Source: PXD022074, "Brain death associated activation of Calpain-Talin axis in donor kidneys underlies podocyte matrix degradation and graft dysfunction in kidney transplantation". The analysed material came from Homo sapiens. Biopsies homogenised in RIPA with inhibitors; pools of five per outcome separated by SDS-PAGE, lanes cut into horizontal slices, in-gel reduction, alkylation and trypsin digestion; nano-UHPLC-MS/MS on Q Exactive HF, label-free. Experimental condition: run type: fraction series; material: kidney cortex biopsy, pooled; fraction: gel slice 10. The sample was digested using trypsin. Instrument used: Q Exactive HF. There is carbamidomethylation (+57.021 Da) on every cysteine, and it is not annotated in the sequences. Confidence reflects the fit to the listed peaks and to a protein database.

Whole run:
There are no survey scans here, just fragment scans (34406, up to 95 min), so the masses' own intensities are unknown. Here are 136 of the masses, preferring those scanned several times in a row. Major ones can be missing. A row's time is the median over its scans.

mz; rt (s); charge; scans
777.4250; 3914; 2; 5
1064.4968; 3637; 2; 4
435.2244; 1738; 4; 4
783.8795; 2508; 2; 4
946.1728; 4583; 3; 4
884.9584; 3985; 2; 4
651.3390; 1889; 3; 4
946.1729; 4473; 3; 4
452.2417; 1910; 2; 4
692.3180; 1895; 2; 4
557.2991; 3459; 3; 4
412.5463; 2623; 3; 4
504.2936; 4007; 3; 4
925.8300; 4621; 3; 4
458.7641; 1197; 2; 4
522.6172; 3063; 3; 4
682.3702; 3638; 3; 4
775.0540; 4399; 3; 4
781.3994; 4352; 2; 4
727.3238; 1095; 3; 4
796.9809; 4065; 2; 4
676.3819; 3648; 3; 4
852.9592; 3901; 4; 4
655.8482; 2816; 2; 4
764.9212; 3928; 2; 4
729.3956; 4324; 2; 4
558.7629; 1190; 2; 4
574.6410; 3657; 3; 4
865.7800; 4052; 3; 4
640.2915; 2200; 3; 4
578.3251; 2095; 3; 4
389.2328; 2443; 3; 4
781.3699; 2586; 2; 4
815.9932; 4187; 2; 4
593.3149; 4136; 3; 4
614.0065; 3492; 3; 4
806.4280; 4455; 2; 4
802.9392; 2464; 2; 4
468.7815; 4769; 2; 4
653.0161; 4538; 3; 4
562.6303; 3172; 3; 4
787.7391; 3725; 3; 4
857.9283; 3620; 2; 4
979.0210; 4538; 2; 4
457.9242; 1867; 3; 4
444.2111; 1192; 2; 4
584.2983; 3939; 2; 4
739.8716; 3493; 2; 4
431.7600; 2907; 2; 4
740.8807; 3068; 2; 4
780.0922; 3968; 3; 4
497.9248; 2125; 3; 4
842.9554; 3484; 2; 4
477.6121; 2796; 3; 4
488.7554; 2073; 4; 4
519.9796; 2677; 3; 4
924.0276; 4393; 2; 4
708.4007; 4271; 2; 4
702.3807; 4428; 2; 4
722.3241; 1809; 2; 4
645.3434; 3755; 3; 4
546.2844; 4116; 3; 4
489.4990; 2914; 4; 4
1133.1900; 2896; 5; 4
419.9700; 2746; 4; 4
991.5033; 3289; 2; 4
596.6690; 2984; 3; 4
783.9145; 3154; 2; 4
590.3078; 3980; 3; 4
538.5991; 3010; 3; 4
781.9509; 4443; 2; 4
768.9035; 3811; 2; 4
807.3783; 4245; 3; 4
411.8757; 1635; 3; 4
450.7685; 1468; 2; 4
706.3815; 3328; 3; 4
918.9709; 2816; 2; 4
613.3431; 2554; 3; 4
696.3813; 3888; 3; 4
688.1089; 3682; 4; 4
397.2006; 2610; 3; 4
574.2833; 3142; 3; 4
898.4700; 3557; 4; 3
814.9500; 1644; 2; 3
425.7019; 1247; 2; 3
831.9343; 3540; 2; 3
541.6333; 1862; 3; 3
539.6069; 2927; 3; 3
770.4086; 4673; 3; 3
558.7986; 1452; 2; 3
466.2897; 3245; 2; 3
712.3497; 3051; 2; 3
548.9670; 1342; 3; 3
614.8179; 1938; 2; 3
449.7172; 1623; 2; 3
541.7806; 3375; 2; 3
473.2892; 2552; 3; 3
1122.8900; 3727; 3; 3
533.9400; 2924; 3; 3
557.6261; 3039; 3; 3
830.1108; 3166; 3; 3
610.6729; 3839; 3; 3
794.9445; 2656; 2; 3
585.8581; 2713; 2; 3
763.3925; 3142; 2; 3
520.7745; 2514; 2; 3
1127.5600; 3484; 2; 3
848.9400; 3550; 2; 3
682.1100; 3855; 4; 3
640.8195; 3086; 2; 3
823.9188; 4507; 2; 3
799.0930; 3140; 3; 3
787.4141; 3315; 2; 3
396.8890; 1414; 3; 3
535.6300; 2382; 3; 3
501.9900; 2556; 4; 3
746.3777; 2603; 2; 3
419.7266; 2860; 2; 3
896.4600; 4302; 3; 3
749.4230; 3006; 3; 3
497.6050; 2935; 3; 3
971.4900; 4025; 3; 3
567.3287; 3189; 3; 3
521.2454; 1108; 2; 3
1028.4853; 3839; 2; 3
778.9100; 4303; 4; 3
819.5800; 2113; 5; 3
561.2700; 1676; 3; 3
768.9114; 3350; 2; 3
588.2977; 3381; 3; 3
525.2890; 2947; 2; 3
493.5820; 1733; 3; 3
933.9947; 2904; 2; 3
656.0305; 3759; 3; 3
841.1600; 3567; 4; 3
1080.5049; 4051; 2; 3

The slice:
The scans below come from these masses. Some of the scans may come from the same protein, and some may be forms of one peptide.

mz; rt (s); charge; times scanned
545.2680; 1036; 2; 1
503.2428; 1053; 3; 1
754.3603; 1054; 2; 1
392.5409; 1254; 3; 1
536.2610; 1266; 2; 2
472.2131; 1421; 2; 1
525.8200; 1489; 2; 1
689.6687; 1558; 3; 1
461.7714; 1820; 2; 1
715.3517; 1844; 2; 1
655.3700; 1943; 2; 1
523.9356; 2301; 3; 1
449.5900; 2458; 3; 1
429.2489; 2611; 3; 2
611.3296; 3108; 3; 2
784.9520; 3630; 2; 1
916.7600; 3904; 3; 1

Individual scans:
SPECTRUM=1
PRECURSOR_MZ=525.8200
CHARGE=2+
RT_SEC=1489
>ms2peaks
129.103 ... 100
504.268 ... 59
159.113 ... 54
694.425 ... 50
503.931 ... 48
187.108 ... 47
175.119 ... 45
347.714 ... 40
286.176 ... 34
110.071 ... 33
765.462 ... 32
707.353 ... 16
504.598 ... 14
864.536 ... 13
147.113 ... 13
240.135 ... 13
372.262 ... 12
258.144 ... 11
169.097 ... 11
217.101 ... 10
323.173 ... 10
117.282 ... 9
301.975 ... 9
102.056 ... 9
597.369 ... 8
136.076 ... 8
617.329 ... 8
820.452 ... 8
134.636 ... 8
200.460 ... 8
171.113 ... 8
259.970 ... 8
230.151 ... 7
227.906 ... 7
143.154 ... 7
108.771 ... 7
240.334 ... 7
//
Likeliest peptide: SVVAPPGAPKK
Confidence: 0.99
Peak identities:
mz,ion
129.103,y1-H2O
147.113,y1
159.113,a2
169.097,b2-H2O
187.108,b2
286.176,b3
323.173,internal APPG
347.714,y7 2+
372.262,y3
597.369,y6
694.425,y7
765.462,y8
864.536,y9

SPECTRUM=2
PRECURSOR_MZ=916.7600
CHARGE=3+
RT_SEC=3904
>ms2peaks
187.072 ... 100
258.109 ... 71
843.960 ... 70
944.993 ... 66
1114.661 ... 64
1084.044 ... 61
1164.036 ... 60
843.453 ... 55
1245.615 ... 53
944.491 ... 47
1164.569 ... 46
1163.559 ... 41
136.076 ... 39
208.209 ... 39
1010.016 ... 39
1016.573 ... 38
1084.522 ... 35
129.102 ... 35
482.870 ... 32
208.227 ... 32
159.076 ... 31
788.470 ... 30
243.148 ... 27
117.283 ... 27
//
Likeliest peptide: DAAYCFMSDHYLEVLREPAVFGR as its M+2 isotope
Confidence: 0.90
Peak identities:
mz,ion
136.076,imm. Y
159.076,a2
187.072,b2
258.109,b3
843.453,y14 2+
843.960,y14 2+ iso1
944.491,y16 2+
944.993,y16 2+ iso1
1010.016,y17 2+
1163.559,y19 2+

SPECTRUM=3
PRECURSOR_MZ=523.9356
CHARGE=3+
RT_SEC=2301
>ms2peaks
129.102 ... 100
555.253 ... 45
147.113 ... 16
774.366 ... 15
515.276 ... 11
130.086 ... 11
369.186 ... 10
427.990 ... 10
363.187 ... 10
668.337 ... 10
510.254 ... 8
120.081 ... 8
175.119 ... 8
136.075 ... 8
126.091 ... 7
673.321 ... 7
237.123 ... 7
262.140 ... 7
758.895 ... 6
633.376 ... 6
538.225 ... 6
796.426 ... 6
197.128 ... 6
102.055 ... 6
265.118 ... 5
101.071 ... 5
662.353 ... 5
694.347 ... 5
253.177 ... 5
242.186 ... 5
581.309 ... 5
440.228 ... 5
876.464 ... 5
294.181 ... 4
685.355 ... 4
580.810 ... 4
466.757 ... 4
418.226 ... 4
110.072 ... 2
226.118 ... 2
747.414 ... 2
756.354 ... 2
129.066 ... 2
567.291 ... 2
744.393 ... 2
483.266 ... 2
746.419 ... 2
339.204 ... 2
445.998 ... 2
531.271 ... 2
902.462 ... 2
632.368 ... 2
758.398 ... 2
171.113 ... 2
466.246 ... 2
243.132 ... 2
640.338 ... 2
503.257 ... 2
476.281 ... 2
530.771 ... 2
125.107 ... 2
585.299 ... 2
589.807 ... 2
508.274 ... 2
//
Likeliest peptide: RPDADLKTYFTDK
Confidence: 0.99
Peak identities:
mz,ion
120.081,imm. F
129.102,y1-H2O
130.086,y1-NH3
136.075,imm. Y
147.113,y1
262.140,y2
363.187,y3
369.186,b3
440.228,b4
508.274,y8 2+
510.254,y4
530.771,b9 2+
531.271,b9 2+ iso1
538.225,b5-NH3
555.253,b5
640.338,a6
668.337,b6
673.321,y5
756.354,y6-H2O
774.366,y6
796.426,b7
902.462,y7

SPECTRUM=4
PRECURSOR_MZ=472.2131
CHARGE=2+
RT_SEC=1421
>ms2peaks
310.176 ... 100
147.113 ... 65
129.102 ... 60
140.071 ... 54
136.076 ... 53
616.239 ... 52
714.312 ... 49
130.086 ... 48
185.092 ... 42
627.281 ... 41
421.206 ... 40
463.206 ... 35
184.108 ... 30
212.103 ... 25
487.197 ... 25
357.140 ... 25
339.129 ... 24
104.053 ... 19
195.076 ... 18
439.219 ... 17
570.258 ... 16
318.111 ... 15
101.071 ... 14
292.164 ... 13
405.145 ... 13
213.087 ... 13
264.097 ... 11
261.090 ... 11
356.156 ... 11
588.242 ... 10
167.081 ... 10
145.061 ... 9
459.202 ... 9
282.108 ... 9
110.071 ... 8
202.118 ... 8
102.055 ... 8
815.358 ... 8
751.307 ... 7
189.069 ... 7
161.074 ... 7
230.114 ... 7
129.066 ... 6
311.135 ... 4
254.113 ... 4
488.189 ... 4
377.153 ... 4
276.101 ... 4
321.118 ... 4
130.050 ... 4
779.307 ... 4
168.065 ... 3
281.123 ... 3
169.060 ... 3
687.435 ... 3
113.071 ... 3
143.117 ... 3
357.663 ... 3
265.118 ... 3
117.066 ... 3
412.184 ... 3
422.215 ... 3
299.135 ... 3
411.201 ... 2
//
Likeliest peptide: QTSGMEYK
Confidence: 0.99
Peak identities:
mz,ion
101.071,a1
102.055,imm. E
104.053,imm. M
117.066,internal SG-CO
129.102,y1-H2O
130.086,y1-NH3
136.076,imm. Y
145.061,internal SG
147.113,y1
161.074,internal GM-CO
189.069,internal GM
202.118,a2
212.103,b2-H2O
213.087,b2-NH3
230.114,b2
261.090,internal ME
276.101,internal SGM
292.164,y2-H2O
299.135,b3-H2O
310.176,y2
318.111,internal GME
356.156,b4-H2O
357.140,b4-NH3
357.663,y6 2+
405.145,internal SGME
421.206,y3-H2O
439.219,y3
463.206,precursor-H2O 2+
487.197,b5-H2O
570.258,y4
616.239,b6-H2O
627.281,y5
714.312,y6
779.307,b7-H2O
815.358,y7

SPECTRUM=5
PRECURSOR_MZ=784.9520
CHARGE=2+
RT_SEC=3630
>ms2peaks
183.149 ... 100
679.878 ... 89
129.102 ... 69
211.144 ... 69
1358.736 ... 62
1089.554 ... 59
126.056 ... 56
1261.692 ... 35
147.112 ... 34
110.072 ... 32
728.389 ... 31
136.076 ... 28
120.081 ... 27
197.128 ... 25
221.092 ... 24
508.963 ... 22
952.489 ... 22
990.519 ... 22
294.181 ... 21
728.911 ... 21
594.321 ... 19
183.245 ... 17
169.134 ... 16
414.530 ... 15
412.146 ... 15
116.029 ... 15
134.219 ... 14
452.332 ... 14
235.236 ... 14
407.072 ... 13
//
Likeliest peptide: IPPPVIMVQNVSFK
Confidence: 0.75
Peak identities:
mz,ion
120.081,imm. F
129.102,y1-H2O
147.112,y1
169.134,internal PV-CO
183.149,a2
197.128,internal PV
211.144,b2
294.181,y2
594.321,y5
679.878,y12 2+
952.489,y8
1261.692,y11
1358.736,y12

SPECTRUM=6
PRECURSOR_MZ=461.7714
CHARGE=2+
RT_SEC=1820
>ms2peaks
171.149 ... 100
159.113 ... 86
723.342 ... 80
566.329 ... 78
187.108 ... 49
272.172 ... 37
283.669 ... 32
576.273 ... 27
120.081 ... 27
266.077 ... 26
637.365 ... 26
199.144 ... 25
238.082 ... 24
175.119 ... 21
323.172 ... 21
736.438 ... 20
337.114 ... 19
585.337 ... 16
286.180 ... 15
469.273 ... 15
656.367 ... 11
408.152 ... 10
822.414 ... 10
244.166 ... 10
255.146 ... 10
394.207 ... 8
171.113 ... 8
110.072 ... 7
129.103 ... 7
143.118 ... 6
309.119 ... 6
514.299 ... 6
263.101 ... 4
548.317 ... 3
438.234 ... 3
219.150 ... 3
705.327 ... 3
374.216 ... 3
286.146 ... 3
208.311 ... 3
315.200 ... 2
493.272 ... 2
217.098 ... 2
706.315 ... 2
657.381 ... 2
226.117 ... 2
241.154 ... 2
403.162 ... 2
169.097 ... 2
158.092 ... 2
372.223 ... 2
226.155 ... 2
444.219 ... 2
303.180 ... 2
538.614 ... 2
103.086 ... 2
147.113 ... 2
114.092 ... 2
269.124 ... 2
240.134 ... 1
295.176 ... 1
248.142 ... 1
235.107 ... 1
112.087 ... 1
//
Against scan 1, the neutral mass is about 128.10 Da lighter. The peaks in common include scan 1's b2, b3 and y1. Moved by the same mass, divided by the ion's charge: scan 1's y3 to 244.166 (y2 here), y6 to 469.273 (y5 here), y7 to 566.329 (y6 here), y7 2+ to 283.669 (y6 2+ here), y8 to 637.365 (y7 here).
Likeliest peptide: SVVAPPGAPK
Confidence: 0.99
Peak identities:
mz,ion
129.103,y1-H2O
147.113,y1
159.113,a2
169.097,b2-H2O
187.108,b2
226.117,internal PGA
226.155,y2-H2O
244.166,y2
283.669,y6 2+
286.180,b3
315.200,y3
323.172,internal APPG
372.223,y4
469.273,y5
566.329,y6
637.365,y7
736.438,y8

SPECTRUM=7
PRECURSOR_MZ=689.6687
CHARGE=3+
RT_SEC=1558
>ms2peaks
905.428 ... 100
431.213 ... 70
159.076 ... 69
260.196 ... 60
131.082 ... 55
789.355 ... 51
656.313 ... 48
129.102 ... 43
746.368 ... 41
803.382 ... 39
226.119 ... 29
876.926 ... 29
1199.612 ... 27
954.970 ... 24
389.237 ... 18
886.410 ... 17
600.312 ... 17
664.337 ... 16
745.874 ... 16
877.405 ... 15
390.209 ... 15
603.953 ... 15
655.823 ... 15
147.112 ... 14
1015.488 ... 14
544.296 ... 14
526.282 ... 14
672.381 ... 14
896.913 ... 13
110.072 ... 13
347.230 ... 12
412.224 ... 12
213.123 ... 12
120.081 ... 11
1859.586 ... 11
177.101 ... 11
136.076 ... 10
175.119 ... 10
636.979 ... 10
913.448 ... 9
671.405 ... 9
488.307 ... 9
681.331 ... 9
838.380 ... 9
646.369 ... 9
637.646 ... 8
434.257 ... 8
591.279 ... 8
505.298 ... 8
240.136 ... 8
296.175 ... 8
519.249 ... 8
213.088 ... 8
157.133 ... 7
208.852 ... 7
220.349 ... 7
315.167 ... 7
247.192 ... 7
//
Likeliest peptide: SAVGFDYQGKTEKHESQR
Confidence: 0.99
Peak identities:
mz,ion
110.072,imm. H
120.081,imm. F
131.082,a2
136.076,imm. Y
159.076,b2
175.119,y1
240.136,b3-H2O
315.167,b4
390.209,y3
519.249,y4
600.312,y10 2+
603.953,y15 3+
636.979,y16 3+
655.823,y11-NH3 2+
656.313,y5
664.337,y11 2+
745.874,y12 2+
803.382,y13 2+
876.926,y14 2+
896.913,y15-NH3 2+
905.428,y15 2+
913.448,y7
954.970,y16 2+
1199.612,y10

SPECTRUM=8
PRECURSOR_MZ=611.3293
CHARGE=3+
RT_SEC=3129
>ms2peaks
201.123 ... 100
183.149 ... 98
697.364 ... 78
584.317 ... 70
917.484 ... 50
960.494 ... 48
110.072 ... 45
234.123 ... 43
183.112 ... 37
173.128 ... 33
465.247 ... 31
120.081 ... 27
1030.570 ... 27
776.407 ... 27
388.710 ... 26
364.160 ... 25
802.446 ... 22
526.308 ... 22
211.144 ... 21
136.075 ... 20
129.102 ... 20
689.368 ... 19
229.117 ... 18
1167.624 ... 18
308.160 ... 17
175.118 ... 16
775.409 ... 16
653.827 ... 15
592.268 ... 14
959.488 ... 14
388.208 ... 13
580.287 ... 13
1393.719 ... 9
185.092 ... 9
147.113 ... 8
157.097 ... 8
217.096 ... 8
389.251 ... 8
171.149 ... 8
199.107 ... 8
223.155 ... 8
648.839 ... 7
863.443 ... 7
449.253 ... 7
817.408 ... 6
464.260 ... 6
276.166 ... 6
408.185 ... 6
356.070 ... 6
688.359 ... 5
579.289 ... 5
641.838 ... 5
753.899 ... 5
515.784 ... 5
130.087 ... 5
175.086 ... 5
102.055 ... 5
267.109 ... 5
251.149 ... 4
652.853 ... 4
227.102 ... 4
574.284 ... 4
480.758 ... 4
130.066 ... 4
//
Likeliest peptide: EVPIPEHIDIYHLTR
Confidence: 0.99
Peak identities:
mz,ion
102.055,a1
110.072,imm. H
136.075,imm. Y
175.118,y1
183.149,internal PI-CO
199.107,internal PE-CO
201.123,a2
211.144,internal PI
223.155,internal HI-CO
227.102,internal PE
229.117,b2
251.149,internal HI
267.109,internal EH
276.166,y2
308.160,b3-H2O
364.160,internal PEH
389.251,y3
515.784,y8 2+
526.308,y4
584.317,y9 2+
592.268,internal PEHID
648.839,y10 2+
653.827,b11 2+
688.359,y11-H2O 2+
689.368,y5
697.364,y11 2+
753.899,y12 2+
802.446,y6
917.484,y7
1030.570,y8
1167.624,y9
1393.719,y11

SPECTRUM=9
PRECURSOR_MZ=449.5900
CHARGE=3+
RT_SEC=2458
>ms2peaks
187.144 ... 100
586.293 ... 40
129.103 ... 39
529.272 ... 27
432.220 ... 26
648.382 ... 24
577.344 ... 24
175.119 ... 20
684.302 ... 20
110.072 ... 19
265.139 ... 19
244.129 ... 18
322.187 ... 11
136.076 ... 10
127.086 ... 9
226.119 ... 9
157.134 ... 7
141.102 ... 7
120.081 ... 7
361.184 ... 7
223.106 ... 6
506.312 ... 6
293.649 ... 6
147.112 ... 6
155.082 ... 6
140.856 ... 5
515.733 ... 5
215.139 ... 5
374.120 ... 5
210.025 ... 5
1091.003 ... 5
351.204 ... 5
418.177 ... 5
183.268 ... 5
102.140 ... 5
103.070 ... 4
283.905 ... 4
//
Likeliest peptide: AHLLAAALGPAGER
Confidence: 0.99
Peak identities:
mz,ion
110.072,imm. H
127.086,internal GP-CO
155.082,internal GP
175.119,y1
226.119,internal GPA
265.139,y5 2+
293.649,y6 2+
322.187,b3
361.184,y3
432.220,y4
506.312,b5
529.272,y5
577.344,b6
586.293,y6
648.382,b7

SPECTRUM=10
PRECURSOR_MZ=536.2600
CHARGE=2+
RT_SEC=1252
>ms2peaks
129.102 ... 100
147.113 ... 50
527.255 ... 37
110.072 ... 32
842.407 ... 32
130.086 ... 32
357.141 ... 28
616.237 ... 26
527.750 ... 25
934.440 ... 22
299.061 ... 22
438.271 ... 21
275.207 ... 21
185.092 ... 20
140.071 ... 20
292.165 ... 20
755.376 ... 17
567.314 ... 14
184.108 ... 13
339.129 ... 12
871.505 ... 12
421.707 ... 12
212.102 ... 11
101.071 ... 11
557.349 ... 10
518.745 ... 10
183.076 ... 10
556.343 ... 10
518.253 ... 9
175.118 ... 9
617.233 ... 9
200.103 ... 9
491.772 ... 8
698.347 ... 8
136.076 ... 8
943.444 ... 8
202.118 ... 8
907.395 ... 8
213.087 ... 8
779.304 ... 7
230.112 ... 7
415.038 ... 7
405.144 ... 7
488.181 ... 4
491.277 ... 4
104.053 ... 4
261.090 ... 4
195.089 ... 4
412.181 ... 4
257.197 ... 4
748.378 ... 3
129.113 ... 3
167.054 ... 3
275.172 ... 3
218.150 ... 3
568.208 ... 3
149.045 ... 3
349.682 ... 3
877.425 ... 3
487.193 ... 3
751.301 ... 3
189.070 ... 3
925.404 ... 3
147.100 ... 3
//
Against scan 4, the neutral mass is about 128.09 Da heavier. The peaks in common include scan 4's b2 and y1. Shifted by that mass: that scan's y2 to 438.271 (y3 here), y3 to 567.314 (y4 here), y4 to 698.347 (y5 here), y5 to 755.376 (y6 here), y6 to 842.407 (y7 here).
Likeliest peptide: QTSGMEYKK
Confidence: 0.99
Peak identities:
mz,ion
101.071,a1
104.053,imm. M
129.102,y1-H2O
130.086,y1-NH3
136.076,imm. Y
147.113,y1
189.070,internal GM
202.118,a2
212.102,b2-H2O
213.087,b2-NH3
230.112,b2
257.197,y2-H2O
261.090,internal ME
275.207,y2
292.165,internal YK
349.682,y5 2+
357.141,b4-NH3
405.144,internal SGME
421.707,y7 2+
438.271,y3
487.193,b5-H2O
488.181,b5-NH3
527.255,precursor-H2O 2+
527.750,precursor-NH3 2+
567.314,y4
616.237,b6-H2O
698.347,y5
755.376,y6
779.304,b7-H2O
842.407,y7
907.395,b8-H2O
925.404,b8
943.444,y8

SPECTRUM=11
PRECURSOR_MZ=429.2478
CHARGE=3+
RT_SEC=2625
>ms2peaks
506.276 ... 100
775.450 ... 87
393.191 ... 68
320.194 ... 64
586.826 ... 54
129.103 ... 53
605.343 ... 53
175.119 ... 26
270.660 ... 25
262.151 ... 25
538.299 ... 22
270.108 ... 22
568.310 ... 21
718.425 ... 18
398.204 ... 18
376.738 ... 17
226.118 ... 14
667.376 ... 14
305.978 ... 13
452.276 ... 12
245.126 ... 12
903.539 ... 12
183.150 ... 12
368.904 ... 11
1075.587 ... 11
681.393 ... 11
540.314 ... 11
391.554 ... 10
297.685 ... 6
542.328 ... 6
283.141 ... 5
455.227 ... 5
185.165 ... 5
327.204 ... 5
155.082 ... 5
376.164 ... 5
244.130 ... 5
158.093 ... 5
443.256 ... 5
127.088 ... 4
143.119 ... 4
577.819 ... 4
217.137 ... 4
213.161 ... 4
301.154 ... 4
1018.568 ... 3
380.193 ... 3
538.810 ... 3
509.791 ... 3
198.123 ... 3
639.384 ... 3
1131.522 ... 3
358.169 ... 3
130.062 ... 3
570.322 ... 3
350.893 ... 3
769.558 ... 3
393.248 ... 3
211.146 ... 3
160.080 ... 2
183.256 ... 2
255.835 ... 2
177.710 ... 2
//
Likeliest peptide: LPGDKGLVLMSR
Confidence: 0.99
Peak identities:
mz,ion
127.088,internal PG-CO
155.082,internal PG
158.093,y1-NH3
175.119,y1
183.150,a2
185.165,internal LV-CO
211.146,b2
213.161,internal LV
244.130,internal DK
245.126,y2-NH3
262.151,y2
270.108,internal PGD
358.169,internal GDKG
376.164,y3-NH3
391.554,y11 3+
393.191,y3
398.204,internal PGDK
452.276,y8 2+
455.227,internal PGDKG
506.276,y4
509.791,y9 2+
538.299,y10 2+
540.314,a6
568.310,b6
577.819,y11-H2O 2+
586.826,y11 2+
605.343,y5
681.393,b7
718.425,y6
775.450,y7
903.539,y8
1018.568,y9
1075.587,y10

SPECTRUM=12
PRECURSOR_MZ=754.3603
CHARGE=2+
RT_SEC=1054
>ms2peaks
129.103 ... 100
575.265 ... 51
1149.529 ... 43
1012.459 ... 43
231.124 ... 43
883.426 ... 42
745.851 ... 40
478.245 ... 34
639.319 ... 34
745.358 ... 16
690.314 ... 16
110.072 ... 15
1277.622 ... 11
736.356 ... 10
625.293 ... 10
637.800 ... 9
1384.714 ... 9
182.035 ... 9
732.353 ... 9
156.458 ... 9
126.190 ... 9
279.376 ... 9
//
Likeliest peptide: TEKHESQRDYSK
Confidence: 0.90
Peak identities:
mz,ion
110.072,imm. H
129.103,y1-H2O
478.245,b4-H2O
575.265,y9 2+
625.293,b5
637.800,b10 2+
639.319,y10 2+
745.358,precursor-H2O 2+
745.851,precursor-NH3 2+
883.426,y7
1012.459,y8
1149.529,y9
1277.622,y10

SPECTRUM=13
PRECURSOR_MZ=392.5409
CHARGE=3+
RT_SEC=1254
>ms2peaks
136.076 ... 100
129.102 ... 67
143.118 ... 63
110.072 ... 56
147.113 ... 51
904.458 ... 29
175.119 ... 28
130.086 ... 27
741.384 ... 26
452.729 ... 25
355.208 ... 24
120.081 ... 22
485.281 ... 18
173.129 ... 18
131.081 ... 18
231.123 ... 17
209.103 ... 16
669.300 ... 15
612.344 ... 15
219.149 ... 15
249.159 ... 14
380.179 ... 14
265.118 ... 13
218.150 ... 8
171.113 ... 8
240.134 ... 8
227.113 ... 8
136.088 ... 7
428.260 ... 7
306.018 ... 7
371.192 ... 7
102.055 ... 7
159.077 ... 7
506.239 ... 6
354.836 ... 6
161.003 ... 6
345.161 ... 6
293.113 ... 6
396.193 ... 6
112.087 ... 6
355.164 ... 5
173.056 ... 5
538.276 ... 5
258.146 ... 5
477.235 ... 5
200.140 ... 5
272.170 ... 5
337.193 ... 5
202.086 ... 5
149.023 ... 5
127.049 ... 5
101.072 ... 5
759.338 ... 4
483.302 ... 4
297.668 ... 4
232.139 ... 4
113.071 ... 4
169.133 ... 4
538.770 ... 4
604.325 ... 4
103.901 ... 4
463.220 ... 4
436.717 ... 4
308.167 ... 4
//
Likeliest peptide: TGIYEEKHAK
Confidence: 0.99
Peak identities:
mz,ion
102.055,imm. E
110.072,imm. H
129.102,y1-H2O
130.086,y1-NH3
131.081,a2
136.076,imm. Y
143.118,internal GI-CO
147.113,y1
159.077,b2
171.113,internal GI
200.140,y2-H2O
209.103,internal HA
218.150,y2
240.134,internal EK-H2O
258.146,internal EK
265.118,internal YE-CO
293.113,internal YE
297.668,y5-H2O 2+
355.208,y3
371.192,y6 2+
452.729,y7 2+
463.220,internal GIYE
483.302,y4
506.239,b9-H2O 2+
612.344,y5
741.384,y6
904.458,y7

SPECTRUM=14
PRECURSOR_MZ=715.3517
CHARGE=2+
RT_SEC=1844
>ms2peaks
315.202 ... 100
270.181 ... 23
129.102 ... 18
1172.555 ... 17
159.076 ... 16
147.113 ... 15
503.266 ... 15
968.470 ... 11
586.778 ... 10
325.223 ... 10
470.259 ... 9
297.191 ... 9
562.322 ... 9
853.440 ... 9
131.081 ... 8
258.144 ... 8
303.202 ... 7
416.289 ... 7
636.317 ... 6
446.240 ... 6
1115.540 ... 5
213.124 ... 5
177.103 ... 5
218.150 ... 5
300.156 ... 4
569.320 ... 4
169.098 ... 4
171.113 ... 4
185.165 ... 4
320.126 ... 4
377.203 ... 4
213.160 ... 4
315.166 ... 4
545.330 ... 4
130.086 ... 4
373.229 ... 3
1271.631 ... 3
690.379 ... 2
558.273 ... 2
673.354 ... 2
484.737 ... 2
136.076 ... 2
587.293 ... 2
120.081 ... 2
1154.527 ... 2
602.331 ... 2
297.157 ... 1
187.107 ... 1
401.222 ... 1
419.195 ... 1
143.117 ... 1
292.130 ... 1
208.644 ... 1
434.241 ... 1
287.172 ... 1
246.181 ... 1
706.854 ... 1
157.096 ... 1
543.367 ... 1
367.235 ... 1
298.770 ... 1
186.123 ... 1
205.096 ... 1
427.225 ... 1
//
Relative to scan 7, the neutral mass is about 637.30 Da lighter. Shared peaks include that scan's b2 and b4. Moved by the same mass, divided by the ion's charge: that scan's y10 to 562.322 (y5 here), y12 2+ to 427.225 (y7 2+ here), y13 2+ to 484.737 (y8 2+ here), y14 2+ to 558.273 (y9 2+ here), y15 2+ to 586.778 (y10 2+ here).
Likeliest peptide: SAVGFDYQGKTEK
Confidence: 0.99
Peak identities:
mz,ion
120.081,imm. F
129.102,y1-H2O
130.086,y1-NH3
131.081,a2
136.076,imm. Y
147.113,y1
159.076,b2
258.144,b3
287.172,a4
297.157,b4-H2O
315.166,b4
320.126,internal GFD
377.203,y3
419.195,internal VGFD
427.225,y7 2+
484.737,y8 2+
558.273,y9 2+
562.322,y5
586.778,y10 2+
636.317,y11 2+
673.354,y6-NH3
690.379,y6
853.440,y7
968.470,y8
1115.540,y9
1172.555,y10
1271.631,y11

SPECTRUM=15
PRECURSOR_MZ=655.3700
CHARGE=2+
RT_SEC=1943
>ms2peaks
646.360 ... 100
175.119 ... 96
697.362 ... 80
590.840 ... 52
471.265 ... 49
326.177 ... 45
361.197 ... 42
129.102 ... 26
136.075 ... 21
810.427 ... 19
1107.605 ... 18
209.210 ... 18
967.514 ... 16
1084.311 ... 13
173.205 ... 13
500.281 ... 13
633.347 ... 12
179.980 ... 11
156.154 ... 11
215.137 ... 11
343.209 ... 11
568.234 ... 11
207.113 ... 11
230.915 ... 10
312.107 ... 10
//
Likeliest peptide: ELTRLPEGAPAR
Confidence: 0.90
Peak identities:
mz,ion
175.119,y1
215.137,a2
326.177,b3-H2O
343.209,y3
471.265,y5
500.281,b4
590.840,y11 2+
646.360,precursor-H2O 2+
697.362,y7
967.514,b9

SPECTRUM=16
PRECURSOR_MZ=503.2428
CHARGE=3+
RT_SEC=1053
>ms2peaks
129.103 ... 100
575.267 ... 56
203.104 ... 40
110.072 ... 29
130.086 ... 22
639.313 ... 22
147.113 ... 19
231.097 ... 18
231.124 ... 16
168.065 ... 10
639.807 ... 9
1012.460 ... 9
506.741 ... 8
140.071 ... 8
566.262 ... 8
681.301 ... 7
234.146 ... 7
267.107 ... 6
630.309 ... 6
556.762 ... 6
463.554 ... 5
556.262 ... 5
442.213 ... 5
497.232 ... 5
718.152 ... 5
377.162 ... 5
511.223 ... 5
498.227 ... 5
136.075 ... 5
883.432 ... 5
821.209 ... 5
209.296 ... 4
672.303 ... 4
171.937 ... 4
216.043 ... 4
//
Same neutral mass as scan 12, at another charge and at about the same time. Shared peaks include that scan's y7, y8, y9 2+ and y10 2+.
Likeliest peptide: TEKHESQRDYSK
Confidence: 0.99
Peak identities:
mz,ion
110.072,imm. H
129.103,y1-H2O
130.086,y1-NH3
136.075,imm. Y
147.113,y1
203.104,a2
231.097,b2
234.146,y2
267.107,internal HE
442.213,y7 2+
497.232,precursor-H2O 3+
498.227,y8-NH3 2+
506.741,y8 2+
556.262,b9 2+
556.762,b9 2+ iso1
566.262,y9-H2O 2+
575.267,y9 2+
630.309,y10-H2O 2+
639.313,y10 2+
672.303,b11-H2O 2+
681.301,b11 2+
883.432,y7
1012.460,y8

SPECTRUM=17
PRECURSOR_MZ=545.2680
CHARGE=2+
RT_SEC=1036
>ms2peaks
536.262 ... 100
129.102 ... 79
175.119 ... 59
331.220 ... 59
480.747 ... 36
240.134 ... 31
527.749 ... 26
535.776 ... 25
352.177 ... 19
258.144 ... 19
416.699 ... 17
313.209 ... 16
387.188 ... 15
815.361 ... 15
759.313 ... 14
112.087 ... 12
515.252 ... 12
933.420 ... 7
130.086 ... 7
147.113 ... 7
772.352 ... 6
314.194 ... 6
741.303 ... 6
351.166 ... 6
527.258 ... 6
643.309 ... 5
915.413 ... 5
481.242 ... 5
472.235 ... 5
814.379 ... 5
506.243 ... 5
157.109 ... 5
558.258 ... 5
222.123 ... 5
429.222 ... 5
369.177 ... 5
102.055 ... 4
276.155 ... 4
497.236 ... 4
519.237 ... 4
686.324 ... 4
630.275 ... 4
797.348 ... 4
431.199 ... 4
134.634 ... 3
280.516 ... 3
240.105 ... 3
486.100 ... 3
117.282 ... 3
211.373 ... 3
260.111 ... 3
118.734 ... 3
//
Likeliest peptide: EKEQEDRR
Confidence: 0.99
Peak identities:
mz,ion
102.055,a1
112.087,imm. R-NH3
157.109,y1-H2O
175.119,y1
240.134,b2-H2O
258.144,b2
313.209,y2-H2O
314.194,y2-NH3
331.220,y2
352.177,y5 2+
369.177,b3-H2O
387.188,b3
416.699,y6 2+
429.222,y3-NH3
472.235,y7-NH3 2+
480.747,y7 2+
497.236,b4-H2O
515.252,b4
536.262,precursor-H2O 2+
558.258,y4-NH3
686.324,y5-NH3
741.303,b6-H2O
759.313,b6
814.379,y6-H2O
815.361,y6-NH3
915.413,b7

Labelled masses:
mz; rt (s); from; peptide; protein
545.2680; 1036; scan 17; EKEQEDRR; CTTN
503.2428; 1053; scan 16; TEKHESQRDYSK; CTTN
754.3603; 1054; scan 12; TEKHESQRDYSK; CTTN
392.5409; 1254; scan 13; TGIYEEKHAK; CANX
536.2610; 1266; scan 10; QTSGMEYKK; CANX
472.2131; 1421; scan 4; QTSGMEYK; CANX
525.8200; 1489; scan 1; SVVAPPGAPKK; GSPT1
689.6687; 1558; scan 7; SAVGFDYQGKTEKHESQR; CTTN
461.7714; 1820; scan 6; SVVAPPGAPK; GSPT1
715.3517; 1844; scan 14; SAVGFDYQGKTEK; CTTN
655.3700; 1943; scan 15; ELTRLPEGAPAR; KBTBD11
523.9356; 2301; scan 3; RPDADLKTYFTDK; CANX
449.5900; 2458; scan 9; AHLLAAALGPAGER; KBTBD11
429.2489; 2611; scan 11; LPGDKGLVLMSR; CANX
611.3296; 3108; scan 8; EVPIPEHIDIYHLTR; ABCF2
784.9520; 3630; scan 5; IPPPVIMVQNVSFK (uncertain); ABCF2, if the peptide is right
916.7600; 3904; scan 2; DAAYCFMSDHYLEVLREPAVFGR as its M+2 isotope; KBTBD11

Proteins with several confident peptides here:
- Scans 1 and 6: 2 peptides of Eukaryotic peptide chain release factor GTP-binding subunit ERF3A (GSPT1, P15170). These scans cover residues 62-72 of its 499 residues.
- Scans 2, 9 and 15: 3 peptides of Kelch repeat and BTB domain-containing protein 11 (KBTBD11, O94819). These scans cover residues 253-275, 294-307 and 339-350 of its 623 residues.
- Scans 3, 4, 10, 11 and 13: 5 peptides of Calnexin (CANX, P27824). These scans cover residues 114-125, 211-233 and 508-516 of its 592 residues.
- Scans 7, 12, 14, 16 and 17: 4 peptides of Src substrate cortactin (CTTN, Q14247). These scans cover residues 172-193 and 360-367 of its 550 residues.